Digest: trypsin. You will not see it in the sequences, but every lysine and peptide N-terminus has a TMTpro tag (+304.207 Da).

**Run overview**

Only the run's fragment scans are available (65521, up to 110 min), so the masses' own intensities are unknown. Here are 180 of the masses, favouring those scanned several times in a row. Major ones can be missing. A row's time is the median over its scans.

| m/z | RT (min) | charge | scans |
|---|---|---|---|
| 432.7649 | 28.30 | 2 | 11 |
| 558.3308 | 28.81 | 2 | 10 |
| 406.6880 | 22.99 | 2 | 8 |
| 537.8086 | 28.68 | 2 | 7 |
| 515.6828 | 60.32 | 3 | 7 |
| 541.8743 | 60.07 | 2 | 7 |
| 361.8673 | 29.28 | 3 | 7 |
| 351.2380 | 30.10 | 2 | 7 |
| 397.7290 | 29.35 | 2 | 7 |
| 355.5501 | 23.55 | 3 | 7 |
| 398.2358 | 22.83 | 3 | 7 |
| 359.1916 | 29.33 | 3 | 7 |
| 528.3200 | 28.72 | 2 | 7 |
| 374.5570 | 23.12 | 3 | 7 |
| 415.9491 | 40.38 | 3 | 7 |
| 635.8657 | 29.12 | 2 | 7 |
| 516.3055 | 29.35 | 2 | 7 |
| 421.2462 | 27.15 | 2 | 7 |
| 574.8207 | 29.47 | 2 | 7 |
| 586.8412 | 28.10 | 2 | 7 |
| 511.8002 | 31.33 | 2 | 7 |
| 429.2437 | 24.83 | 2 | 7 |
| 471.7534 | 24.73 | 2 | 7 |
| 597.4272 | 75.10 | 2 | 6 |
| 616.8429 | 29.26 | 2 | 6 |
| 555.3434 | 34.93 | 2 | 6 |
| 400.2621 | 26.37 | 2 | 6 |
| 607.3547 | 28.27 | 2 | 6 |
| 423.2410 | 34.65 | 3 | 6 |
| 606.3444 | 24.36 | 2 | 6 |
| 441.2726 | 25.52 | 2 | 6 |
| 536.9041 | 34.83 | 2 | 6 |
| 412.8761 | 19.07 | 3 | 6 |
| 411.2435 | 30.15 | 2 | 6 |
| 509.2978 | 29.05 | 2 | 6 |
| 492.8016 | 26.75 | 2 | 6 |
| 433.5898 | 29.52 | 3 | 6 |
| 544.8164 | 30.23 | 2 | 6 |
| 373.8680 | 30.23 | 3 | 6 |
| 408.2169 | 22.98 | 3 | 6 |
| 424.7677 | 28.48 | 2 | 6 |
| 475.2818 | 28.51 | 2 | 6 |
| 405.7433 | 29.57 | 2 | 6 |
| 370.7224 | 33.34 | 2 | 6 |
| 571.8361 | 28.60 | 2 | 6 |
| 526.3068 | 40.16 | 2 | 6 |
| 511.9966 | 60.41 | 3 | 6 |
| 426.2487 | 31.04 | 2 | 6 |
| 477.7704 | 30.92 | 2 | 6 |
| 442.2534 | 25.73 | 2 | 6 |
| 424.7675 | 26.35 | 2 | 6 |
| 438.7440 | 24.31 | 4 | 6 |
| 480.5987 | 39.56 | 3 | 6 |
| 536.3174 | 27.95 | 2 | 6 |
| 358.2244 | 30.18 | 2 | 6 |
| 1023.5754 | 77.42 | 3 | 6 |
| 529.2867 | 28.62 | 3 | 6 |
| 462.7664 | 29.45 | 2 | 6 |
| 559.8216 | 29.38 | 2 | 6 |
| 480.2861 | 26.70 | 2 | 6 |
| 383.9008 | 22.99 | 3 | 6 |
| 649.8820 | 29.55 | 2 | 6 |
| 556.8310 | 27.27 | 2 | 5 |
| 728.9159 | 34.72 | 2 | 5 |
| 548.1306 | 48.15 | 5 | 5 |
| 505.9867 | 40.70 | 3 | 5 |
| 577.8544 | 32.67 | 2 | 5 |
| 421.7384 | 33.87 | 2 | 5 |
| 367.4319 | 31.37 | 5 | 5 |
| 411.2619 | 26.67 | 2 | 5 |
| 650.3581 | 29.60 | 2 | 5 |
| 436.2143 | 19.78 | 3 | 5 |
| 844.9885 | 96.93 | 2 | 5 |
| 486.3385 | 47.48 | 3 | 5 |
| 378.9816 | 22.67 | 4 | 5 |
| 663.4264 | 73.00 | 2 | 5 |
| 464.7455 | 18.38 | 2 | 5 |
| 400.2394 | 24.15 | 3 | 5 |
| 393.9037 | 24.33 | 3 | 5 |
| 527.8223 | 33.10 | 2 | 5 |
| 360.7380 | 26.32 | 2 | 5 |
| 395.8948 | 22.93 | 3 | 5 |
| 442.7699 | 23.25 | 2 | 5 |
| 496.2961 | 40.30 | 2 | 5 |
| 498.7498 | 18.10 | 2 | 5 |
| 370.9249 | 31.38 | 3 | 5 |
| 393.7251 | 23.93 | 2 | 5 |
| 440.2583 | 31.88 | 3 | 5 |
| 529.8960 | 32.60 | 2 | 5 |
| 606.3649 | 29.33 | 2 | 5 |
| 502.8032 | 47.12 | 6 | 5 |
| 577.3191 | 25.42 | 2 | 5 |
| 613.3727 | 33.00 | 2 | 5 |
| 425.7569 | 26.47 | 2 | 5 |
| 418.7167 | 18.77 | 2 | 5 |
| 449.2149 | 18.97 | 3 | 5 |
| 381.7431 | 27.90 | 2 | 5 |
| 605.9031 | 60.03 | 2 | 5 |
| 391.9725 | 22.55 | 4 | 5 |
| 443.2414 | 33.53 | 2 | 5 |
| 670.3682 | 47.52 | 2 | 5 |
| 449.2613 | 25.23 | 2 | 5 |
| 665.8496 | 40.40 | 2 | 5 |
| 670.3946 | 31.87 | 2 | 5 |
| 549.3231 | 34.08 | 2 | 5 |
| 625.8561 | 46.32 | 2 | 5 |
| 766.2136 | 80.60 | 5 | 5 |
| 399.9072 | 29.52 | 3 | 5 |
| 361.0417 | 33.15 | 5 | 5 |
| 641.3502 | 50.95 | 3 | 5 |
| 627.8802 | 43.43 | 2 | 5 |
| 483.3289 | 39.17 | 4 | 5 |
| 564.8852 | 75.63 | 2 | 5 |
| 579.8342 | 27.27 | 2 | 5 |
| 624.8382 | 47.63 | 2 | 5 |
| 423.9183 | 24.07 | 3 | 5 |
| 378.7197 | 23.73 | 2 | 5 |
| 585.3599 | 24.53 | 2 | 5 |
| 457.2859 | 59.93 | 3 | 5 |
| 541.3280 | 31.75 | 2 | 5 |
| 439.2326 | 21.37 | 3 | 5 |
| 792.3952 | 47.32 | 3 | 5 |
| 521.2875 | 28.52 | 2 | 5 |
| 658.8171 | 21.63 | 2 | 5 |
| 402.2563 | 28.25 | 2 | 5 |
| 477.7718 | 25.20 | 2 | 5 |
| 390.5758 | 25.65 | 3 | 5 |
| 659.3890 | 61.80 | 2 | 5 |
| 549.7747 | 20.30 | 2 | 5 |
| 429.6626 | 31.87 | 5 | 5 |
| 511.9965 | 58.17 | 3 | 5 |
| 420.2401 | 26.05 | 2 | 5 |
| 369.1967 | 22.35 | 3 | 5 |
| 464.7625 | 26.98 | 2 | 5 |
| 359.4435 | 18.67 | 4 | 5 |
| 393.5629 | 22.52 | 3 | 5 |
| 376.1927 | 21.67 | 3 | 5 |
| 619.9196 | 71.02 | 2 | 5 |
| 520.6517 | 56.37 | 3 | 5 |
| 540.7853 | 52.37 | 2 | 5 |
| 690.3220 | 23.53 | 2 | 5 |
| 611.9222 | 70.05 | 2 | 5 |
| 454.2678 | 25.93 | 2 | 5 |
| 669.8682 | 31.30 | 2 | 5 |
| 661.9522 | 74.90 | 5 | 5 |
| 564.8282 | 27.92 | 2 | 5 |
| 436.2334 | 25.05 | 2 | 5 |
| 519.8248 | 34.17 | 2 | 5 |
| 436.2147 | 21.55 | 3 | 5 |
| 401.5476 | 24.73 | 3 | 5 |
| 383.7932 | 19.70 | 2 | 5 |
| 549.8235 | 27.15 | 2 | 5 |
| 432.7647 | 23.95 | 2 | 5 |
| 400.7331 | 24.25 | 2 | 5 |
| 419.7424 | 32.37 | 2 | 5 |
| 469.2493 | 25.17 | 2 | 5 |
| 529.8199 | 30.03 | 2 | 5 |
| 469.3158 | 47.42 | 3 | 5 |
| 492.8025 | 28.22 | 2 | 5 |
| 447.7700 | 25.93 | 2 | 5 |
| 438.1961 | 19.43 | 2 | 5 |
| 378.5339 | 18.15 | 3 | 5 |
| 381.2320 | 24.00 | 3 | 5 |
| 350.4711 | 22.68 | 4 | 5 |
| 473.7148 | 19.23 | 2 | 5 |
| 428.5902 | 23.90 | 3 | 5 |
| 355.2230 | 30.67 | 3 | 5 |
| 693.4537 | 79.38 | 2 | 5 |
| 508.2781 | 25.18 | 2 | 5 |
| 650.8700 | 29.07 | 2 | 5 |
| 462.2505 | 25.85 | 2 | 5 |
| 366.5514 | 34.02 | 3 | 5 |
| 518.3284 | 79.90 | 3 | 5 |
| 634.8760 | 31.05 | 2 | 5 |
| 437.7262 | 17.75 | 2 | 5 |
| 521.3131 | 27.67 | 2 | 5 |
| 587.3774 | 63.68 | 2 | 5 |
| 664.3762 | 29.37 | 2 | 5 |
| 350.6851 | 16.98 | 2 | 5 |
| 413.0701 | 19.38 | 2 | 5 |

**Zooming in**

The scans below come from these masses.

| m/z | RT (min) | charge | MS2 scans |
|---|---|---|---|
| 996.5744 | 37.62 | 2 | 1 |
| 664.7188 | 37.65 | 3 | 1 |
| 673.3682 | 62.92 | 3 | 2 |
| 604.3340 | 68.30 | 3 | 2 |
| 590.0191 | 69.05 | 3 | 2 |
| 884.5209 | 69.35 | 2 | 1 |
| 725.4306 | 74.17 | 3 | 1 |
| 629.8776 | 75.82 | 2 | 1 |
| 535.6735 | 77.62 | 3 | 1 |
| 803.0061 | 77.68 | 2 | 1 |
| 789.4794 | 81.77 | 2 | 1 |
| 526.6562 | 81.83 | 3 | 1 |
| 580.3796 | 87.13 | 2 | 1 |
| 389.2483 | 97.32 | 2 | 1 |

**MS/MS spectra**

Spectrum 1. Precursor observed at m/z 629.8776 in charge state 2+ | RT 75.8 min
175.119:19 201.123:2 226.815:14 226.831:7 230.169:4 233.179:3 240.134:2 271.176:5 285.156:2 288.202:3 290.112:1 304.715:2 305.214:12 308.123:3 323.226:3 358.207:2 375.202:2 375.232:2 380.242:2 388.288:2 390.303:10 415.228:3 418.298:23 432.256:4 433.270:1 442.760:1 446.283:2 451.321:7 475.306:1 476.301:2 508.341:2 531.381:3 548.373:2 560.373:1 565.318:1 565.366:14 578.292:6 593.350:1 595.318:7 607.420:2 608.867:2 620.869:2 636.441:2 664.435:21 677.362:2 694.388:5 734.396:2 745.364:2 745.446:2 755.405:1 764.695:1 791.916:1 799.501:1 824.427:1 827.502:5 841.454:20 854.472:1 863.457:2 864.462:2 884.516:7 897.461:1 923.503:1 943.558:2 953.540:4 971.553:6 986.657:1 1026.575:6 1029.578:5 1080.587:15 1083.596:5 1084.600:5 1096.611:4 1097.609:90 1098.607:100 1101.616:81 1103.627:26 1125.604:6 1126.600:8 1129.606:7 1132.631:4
Fragment annotation: 418.298: b1, 664.435: b3, 841.454: y7, 175.119: y1, 565.366: b2, 305.214: whole tag, 390.303: a1, 595.318: y5, 884.516: b5, 971.553: b6, 578.292: y5-NH3, 694.388: y6, 271.176: y2-NH3, 827.502: b4, 432.256: y4, 953.540: b6-H2O, 308.123: int(YGS), 415.228: y4-NH3, 288.202: y2, 358.207: y3-NH3, 636.441: a3, 943.558: a6, 677.362: y6-NH3, 620.869: p-H2O^2, 375.232: y3, 290.112: int(YGS-H2O), 824.427: y7-NH3, 799.501: a4
Proposed sequence: IFVYGSLR (very strong)

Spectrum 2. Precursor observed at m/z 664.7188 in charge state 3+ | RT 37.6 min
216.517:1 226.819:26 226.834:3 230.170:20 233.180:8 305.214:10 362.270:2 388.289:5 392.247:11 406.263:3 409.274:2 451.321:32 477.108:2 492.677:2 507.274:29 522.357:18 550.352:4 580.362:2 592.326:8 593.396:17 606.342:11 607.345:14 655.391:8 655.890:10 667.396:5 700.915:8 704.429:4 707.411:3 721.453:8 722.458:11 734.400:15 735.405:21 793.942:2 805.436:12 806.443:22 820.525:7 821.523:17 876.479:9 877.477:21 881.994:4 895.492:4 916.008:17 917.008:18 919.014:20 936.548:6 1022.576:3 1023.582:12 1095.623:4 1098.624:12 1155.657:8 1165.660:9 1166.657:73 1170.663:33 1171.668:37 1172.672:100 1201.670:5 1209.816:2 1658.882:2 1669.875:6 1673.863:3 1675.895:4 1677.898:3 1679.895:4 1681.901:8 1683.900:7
Fragment annotation: 451.321: y1, 305.214: whole tag, 700.915: y7^2, 592.326: b3, 667.396: y3, 550.352: y4^2, 406.263: b1, 793.942: y9^2, 580.362: y2
Proposed sequence: TADTAEKSEK (strong)
Probably co-isolated: SDVQAAK (2+), giving 507.274: b2, 522.357: y2, 593.396: y3, 606.342: b3, 721.453: y4, 734.400: b4, 805.436: b5, 820.525: y5, 876.479: b6

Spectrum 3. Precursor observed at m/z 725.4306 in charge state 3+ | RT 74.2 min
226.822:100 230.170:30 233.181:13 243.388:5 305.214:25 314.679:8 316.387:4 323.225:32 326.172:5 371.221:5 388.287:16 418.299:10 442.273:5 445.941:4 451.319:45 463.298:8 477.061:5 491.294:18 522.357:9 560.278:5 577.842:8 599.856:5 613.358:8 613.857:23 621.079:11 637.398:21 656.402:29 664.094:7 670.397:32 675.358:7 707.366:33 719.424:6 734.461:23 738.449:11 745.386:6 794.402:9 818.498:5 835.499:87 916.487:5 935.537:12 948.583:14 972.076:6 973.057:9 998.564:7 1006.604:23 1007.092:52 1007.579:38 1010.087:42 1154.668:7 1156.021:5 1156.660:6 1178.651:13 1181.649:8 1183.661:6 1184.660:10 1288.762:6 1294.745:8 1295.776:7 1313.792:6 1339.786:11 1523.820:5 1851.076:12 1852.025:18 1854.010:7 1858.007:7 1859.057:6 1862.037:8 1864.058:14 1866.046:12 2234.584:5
Fragment annotation: 835.499: y4, 451.319: y1, 707.366: b3, 670.397: b6^2, 305.214: whole tag, 734.461: y7^2, 613.857: b5^2, 637.398: y2, 491.294: b1, 948.583: y5, 738.449: y3, 1339.786: b6, 794.402: b4, 463.298: a1, 719.424: p-H2O^3
Proposed sequence: WTDSKLPTWK (very strong)

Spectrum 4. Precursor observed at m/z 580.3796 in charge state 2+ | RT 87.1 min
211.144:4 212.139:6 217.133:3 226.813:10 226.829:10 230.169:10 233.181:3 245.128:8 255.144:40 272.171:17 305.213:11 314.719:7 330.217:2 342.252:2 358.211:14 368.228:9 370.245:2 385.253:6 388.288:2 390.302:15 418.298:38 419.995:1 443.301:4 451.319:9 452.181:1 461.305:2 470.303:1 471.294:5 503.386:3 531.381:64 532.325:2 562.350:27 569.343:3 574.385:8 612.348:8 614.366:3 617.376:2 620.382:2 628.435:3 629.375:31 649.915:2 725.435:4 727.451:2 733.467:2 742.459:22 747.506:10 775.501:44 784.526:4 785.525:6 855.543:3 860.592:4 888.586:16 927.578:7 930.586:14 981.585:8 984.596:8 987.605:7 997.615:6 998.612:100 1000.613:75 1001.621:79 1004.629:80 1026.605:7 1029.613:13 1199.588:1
Fragment annotation: 531.381: b2, 775.501: b4, 255.144: y2-NH3, 418.298: b1, 629.375: y5, 742.459: y6, 272.171: y2, 888.586: b5, 390.302: a1, 358.211: int(LPF), 305.213: whole tag, 747.506: a4, 368.228: y3-NH3, 612.348: y5-NH3, 385.253: y3, 471.294: int(LPFL), 860.592: a5, 725.435: y6-NH3, 628.435: b3, 503.386: a2, 532.325: y4
Proposed sequence: ILPFLPR (very strong)

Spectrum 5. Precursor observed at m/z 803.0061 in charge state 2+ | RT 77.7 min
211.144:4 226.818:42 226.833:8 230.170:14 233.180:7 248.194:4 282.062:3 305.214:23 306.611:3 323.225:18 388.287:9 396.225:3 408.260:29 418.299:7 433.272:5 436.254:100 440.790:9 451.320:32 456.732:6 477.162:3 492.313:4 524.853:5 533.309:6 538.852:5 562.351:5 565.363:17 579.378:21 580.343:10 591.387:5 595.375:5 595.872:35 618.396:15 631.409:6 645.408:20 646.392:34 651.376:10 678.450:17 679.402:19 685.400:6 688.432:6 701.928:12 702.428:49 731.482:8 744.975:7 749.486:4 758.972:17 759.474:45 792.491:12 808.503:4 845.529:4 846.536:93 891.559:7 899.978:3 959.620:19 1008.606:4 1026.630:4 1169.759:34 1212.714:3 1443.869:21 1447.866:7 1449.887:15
Fragment annotation: 436.254: b1, 846.536: y5, 759.474: b4, 1169.759: y8, 646.392: b3, 451.320: y1, 408.260: a1, 305.214: whole tag, 579.378: y2, 959.620: y6, 678.450: y3, 618.396: a3, 731.482: a4, 533.309: b2, 591.387: int(PILPAV), 562.351: y2-NH3, 1026.630: b7, 211.144: int(PI), 749.486: y4, 396.225: int(PAVQ)
Proposed sequence: MPILPAVQK (very strong)

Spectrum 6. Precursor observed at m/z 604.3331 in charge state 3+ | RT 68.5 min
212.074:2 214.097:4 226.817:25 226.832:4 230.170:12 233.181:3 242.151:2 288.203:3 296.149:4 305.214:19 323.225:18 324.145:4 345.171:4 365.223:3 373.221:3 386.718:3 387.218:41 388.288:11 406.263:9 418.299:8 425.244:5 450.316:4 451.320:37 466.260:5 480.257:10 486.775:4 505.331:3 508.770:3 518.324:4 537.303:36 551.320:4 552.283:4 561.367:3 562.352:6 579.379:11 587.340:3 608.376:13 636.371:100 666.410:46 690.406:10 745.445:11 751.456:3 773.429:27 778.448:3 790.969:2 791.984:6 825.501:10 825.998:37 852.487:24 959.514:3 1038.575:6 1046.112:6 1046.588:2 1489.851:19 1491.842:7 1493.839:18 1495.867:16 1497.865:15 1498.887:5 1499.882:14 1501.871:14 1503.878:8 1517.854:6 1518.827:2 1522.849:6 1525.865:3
Fragment annotation: 636.371: b3, 666.410: y3, 387.218: b4^2, 451.320: y1, 537.303: b2, 773.429: b4, 852.487: y4, 305.214: whole tag, 608.376: a3, 579.379: y2, 480.257: b5^2, 406.263: b1, 562.352: y2-NH3, 1038.575: y5, 296.149: int(HW-CO), 324.145: int(HW), 561.367: y2-H2O, 959.514: b5
Proposed sequence: TMVHWWSQK (very strong)

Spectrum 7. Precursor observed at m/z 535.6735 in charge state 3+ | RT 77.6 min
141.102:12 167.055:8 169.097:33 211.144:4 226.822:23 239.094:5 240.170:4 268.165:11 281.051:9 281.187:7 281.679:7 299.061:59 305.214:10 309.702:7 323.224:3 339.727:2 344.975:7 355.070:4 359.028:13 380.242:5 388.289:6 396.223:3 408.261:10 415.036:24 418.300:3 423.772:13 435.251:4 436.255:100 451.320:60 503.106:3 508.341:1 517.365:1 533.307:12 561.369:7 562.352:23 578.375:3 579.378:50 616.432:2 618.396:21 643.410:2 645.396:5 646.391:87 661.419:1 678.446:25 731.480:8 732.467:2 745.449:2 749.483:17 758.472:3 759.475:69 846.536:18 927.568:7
The same neutral mass as scan 5, at another charge and at about the same time. Recurring here: that scan's b2, b3, b4, y1, y2, y3, y4 and y5.
Fragment annotation: 436.255: b1, 646.391: b3, 759.475: b4, 451.320: y1, 579.378: y2, 169.097: int(PA), 678.446: y3, 562.352: y2-NH3, 618.396: a3, 846.536: y5, 749.483: y4, 423.772: y5^2, 141.102: int(PA-CO), 533.307: b2, 268.165: int(PAV), 408.261: a1, 305.214: whole tag, 731.480: a4, 561.369: y2-H2O, 927.568: b6, 281.679: y2-NH3^2, 211.144: int(PI), 396.223: int(PAVQ), 339.727: y3^2, 661.419: y3-NH3
Proposed sequence: MPILPAVQK (very strong)

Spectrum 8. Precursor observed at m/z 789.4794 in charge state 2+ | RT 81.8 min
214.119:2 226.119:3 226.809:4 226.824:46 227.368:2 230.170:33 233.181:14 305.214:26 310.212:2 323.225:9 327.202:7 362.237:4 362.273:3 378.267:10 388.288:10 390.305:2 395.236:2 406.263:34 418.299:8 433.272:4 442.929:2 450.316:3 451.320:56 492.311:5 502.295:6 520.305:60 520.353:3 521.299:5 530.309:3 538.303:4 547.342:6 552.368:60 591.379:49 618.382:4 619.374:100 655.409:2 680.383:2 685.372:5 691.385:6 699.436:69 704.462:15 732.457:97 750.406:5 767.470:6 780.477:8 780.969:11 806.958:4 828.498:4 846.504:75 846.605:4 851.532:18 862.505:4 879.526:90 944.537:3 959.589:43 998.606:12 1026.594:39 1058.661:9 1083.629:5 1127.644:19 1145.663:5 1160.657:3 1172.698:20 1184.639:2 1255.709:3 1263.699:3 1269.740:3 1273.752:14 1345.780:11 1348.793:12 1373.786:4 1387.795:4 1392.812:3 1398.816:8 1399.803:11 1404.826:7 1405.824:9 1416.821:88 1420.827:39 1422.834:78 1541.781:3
Fragment annotation: 619.374: b3, 732.457: b4, 879.526: b5, 846.504: y4, 699.436: y3, 552.368: y2, 520.305: b2, 451.320: y1, 591.379: a3, 959.589: y5, 1026.594: b6, 406.263: b1, 305.214: whole tag, 1172.698: y7, 1127.644: b7, 851.532: a5, 704.462: a4, 998.606: a6, 780.969: p-NH3^2, 378.267: a1, 1058.661: y6, 780.477: p-H2O^2, 327.202: int(NVL), 502.295: b2-H2O, 492.311: a2, 828.498: y4-H2O, 862.505: b5-NH3, 214.119: int(NV)
Proposed sequence: TNVLFFTK (very strong)

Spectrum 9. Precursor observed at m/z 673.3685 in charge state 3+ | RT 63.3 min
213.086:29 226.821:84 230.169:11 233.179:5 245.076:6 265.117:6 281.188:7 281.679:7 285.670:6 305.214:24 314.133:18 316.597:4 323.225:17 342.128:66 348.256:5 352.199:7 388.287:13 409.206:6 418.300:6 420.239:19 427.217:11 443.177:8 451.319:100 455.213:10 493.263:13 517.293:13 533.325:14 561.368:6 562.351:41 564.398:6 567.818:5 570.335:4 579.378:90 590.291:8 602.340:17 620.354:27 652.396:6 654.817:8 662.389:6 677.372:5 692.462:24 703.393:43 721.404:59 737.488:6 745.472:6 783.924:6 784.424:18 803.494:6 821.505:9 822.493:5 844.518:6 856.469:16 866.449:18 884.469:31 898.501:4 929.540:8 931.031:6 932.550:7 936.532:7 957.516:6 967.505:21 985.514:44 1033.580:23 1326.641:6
Fragment annotation: 451.319: y1, 579.378: y2, 342.128: int(PDE), 721.404: b4, 985.514: b6, 703.393: b4-H2O, 562.351: y2-NH3, 884.469: b5, 213.086: int(PD), 620.354: b3, 692.462: y3, 305.214: whole tag, 1033.580: y6, 967.505: b6-H2O, 420.239: b1, 314.133: int(TPD), 866.449: b5-H2O, 602.340: b3-H2O, 856.469: a5, 533.325: b2, 517.293: y6^2, 455.213: int(PDEI), 821.505: y4, 443.177: int(TPDE), 936.532: y5, 281.679: y2-NH3^2, 265.117: int(TY), 1326.641: b9, 957.516: a6, 245.076: int(DE), 561.368: y2-H2O, 803.494: y4-H2O, 567.818: y7^2
Proposed sequence: DLSTYTPDEIQK (very strong)

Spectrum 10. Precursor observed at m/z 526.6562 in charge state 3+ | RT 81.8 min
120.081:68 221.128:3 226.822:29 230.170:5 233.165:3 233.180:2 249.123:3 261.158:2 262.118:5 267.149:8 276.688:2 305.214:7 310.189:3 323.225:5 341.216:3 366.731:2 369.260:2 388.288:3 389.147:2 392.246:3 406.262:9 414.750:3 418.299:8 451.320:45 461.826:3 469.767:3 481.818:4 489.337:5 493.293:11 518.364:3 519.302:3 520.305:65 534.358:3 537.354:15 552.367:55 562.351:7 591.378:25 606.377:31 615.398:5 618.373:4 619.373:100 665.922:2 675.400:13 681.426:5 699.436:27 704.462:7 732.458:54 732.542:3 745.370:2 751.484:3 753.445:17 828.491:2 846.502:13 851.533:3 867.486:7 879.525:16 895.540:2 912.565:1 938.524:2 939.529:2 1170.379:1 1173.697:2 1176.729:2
Same neutral mass as scan 8, at another charge and at about the same time. The peaks in common include scan 8's b2, b3, b4, b5, y1, y2, y3 and y4.
Fragment annotation: 619.373: b3, 120.081: imm. F, 520.305: b2, 552.367: y2, 732.458: b4, 451.320: y1, 699.436: y3, 591.378: a3, 879.525: b5, 846.502: y4, 406.262: b1, 704.462: a4, 305.214: whole tag, 681.426: y3-H2O, 534.358: y2-H2O, 851.533: a5, 341.216: y3-H2O^2, 221.128: int(FT-CO), 414.750: y4-H2O^2, 233.165: int(LF-CO), 249.123: int(FT), 276.688: y2^2, 261.158: int(LF), 828.491: y4-H2O
Proposed sequence: TNVLFFTK (very strong)

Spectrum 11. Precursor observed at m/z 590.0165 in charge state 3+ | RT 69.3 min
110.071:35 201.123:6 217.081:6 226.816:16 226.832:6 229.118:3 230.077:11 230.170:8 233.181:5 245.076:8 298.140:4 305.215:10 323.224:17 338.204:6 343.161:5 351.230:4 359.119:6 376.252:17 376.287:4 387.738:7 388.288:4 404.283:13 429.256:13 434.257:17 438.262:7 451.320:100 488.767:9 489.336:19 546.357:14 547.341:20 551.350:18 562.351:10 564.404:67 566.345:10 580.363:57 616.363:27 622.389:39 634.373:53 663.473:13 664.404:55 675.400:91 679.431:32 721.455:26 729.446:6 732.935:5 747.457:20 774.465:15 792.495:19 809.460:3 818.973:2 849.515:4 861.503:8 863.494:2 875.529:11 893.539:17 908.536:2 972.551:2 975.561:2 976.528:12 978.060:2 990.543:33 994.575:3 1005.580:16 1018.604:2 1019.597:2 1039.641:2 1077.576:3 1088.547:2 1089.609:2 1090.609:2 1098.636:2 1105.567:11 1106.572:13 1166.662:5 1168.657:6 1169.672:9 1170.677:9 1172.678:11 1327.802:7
Fragment annotation: 451.320: y1, 675.400: b4, 580.363: y2, 990.543: b7, 679.431: y3, 489.336: b2, 376.252: b1, 774.465: b5, 546.357: b3, 562.351: y2-H2O, 305.215: whole tag, 1170.677: b9-H2O, 438.262: y5-H2O^2, 994.575: y6, 1090.609: b8 M+1, 1089.609: b8
Proposed sequence: AIGEVTDVVEK (very strong)

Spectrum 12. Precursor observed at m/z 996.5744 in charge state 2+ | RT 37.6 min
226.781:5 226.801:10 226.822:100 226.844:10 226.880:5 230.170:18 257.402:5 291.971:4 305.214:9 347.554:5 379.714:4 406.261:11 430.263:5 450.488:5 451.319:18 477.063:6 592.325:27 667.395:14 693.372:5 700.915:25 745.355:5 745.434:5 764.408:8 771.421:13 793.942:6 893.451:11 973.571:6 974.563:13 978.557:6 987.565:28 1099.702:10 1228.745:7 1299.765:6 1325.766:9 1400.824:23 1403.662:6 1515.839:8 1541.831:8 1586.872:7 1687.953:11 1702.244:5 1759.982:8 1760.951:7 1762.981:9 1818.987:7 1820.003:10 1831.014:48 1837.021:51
Same neutral mass as scan 2, at another charge and at about the same time. The peaks in common include scan 2's b1, b3, y1, y3, y7^2 and y9^2.
Fragment annotation: 987.565: p-H2O^2, 592.325: b3, 700.915: y7^2, 1400.824: y7, 451.319: y1, 667.395: y3, 771.421: b9^2, 406.261: b1, 893.451: b6, 1099.702: y4, 305.214: whole tag, 1325.766: b7, 1541.831: b9, 764.408: b5, 1515.839: y8, 1586.872: y9, 1228.745: y5, 1299.765: y6, 793.942: y9^2, 693.372: b4
Proposed sequence: TADTAEKSEK (very strong)

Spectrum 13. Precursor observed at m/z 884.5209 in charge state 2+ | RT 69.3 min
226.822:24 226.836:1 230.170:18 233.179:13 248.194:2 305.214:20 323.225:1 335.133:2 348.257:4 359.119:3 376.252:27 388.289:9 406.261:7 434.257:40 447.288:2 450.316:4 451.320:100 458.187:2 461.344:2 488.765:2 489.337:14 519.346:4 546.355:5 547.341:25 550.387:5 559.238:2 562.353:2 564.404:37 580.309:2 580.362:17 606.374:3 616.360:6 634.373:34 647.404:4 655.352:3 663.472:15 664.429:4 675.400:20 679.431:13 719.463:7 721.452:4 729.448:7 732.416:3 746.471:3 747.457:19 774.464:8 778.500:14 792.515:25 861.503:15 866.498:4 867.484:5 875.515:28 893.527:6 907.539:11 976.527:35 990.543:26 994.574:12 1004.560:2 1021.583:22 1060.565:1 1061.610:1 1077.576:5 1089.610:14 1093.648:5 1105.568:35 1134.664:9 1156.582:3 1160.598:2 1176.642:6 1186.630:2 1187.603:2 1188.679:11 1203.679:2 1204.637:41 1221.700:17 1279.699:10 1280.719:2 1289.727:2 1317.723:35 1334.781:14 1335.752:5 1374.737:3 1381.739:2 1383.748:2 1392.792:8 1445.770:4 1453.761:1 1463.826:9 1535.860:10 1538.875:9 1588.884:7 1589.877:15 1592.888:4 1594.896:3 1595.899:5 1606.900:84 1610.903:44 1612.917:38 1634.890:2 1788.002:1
Same neutral mass as scan 11, in a different charge state and at about the same time. Recurring here: that scan's b4, b5, b7, b8, y1, y2, y3 and y6.
Fragment annotation: 451.320: y1, 1317.723: b10, 875.515: b6, 376.252: b1, 990.543: b7, 675.400: b4, 305.214: whole tag, 580.362: y2, 1089.610: b8, 489.337: b2, 778.500: y4, 679.431: y3, 994.574: y6, 1188.679: b9, 1279.699: y9, 774.464: b5, 1392.792: y10, 893.527: y5, 1093.648: y7, 546.355: b3, 348.257: a1, 647.404: a4, 746.471: a5, 461.344: a2, 1289.727: a10, 562.353: y2-H2O, 1061.610: a8
Proposed sequence: AIGEVTDVVEK (very strong)
Probably co-isolated: ELSINDEVIK (2+), giving 547.341: b2, 564.404: y2, 634.373: b3, 663.472: y3, 747.457: b4, 792.515: y4, 861.503: b5, 907.539: y5, 976.527: b6, 1021.583: y6, 1105.568: b7, 1134.664: y7, 1204.637: b8, 1221.700: y8, 1334.781: y9

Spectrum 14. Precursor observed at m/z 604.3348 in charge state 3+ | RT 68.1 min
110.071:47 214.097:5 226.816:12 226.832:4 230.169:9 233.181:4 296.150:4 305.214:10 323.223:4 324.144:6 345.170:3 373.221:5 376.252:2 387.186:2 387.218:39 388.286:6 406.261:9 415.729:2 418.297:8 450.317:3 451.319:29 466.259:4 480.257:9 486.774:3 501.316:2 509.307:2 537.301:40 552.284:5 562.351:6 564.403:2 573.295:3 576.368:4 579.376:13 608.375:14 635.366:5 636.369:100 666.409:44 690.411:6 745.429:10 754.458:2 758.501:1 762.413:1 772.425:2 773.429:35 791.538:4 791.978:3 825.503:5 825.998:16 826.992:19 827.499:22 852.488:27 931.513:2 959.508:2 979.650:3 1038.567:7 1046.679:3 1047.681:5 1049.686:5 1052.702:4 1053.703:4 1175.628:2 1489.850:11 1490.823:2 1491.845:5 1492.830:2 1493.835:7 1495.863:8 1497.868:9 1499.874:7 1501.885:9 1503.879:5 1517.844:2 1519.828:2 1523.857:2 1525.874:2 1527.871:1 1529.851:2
The same precursor as scan 6 and at about the same time. Shared peaks include that scan's b4^2, b5, b5^2, y1, y2, y3, y4 and y5.
Fragment annotation: 636.369: b3, 110.071: imm. H, 666.409: y3, 537.301: b2, 387.218: b4^2, 773.429: b4, 451.319: y1, 852.488: y4, 608.375: a3, 579.376: y2, 745.429: a4, 305.214: whole tag, 406.261: b1, 480.257: b5^2, 1038.567: y5, 324.144: int(HW), 562.351: y2-NH3, 296.150: int(HW-CO), 573.295: b6^2, 509.307: a2, 931.513: a5, 1175.628: y6, 959.508: b5
Proposed sequence: TMVHWWSQK (very strong)

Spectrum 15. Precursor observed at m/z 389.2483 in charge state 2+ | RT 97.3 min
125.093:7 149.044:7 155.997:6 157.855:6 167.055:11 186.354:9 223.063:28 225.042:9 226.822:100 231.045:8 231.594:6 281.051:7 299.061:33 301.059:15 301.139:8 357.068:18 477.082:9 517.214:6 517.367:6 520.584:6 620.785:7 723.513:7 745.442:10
Fragment annotation: nothing assigned
Proposed sequence: no confident match

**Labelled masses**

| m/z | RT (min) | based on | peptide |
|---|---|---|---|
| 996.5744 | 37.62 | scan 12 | TADTAEKSEK |
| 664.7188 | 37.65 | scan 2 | TADTAEKSEK |
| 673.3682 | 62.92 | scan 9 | DLSTYTPDEIQK |
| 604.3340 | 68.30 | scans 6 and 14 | TMVHWWSQK |
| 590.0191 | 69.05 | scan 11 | AIGEVTDVVEK |
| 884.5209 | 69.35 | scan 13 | AIGEVTDVVEK |
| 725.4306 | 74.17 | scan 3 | WTDSKLPTWK |
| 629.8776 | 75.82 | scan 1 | IFVYGSLR |
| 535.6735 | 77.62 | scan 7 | MPILPAVQK |
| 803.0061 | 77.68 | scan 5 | MPILPAVQK |
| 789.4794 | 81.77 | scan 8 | TNVLFFTK |
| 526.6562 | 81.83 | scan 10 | TNVLFFTK |
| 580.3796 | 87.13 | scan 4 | ILPFLPR |
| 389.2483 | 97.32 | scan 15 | no label |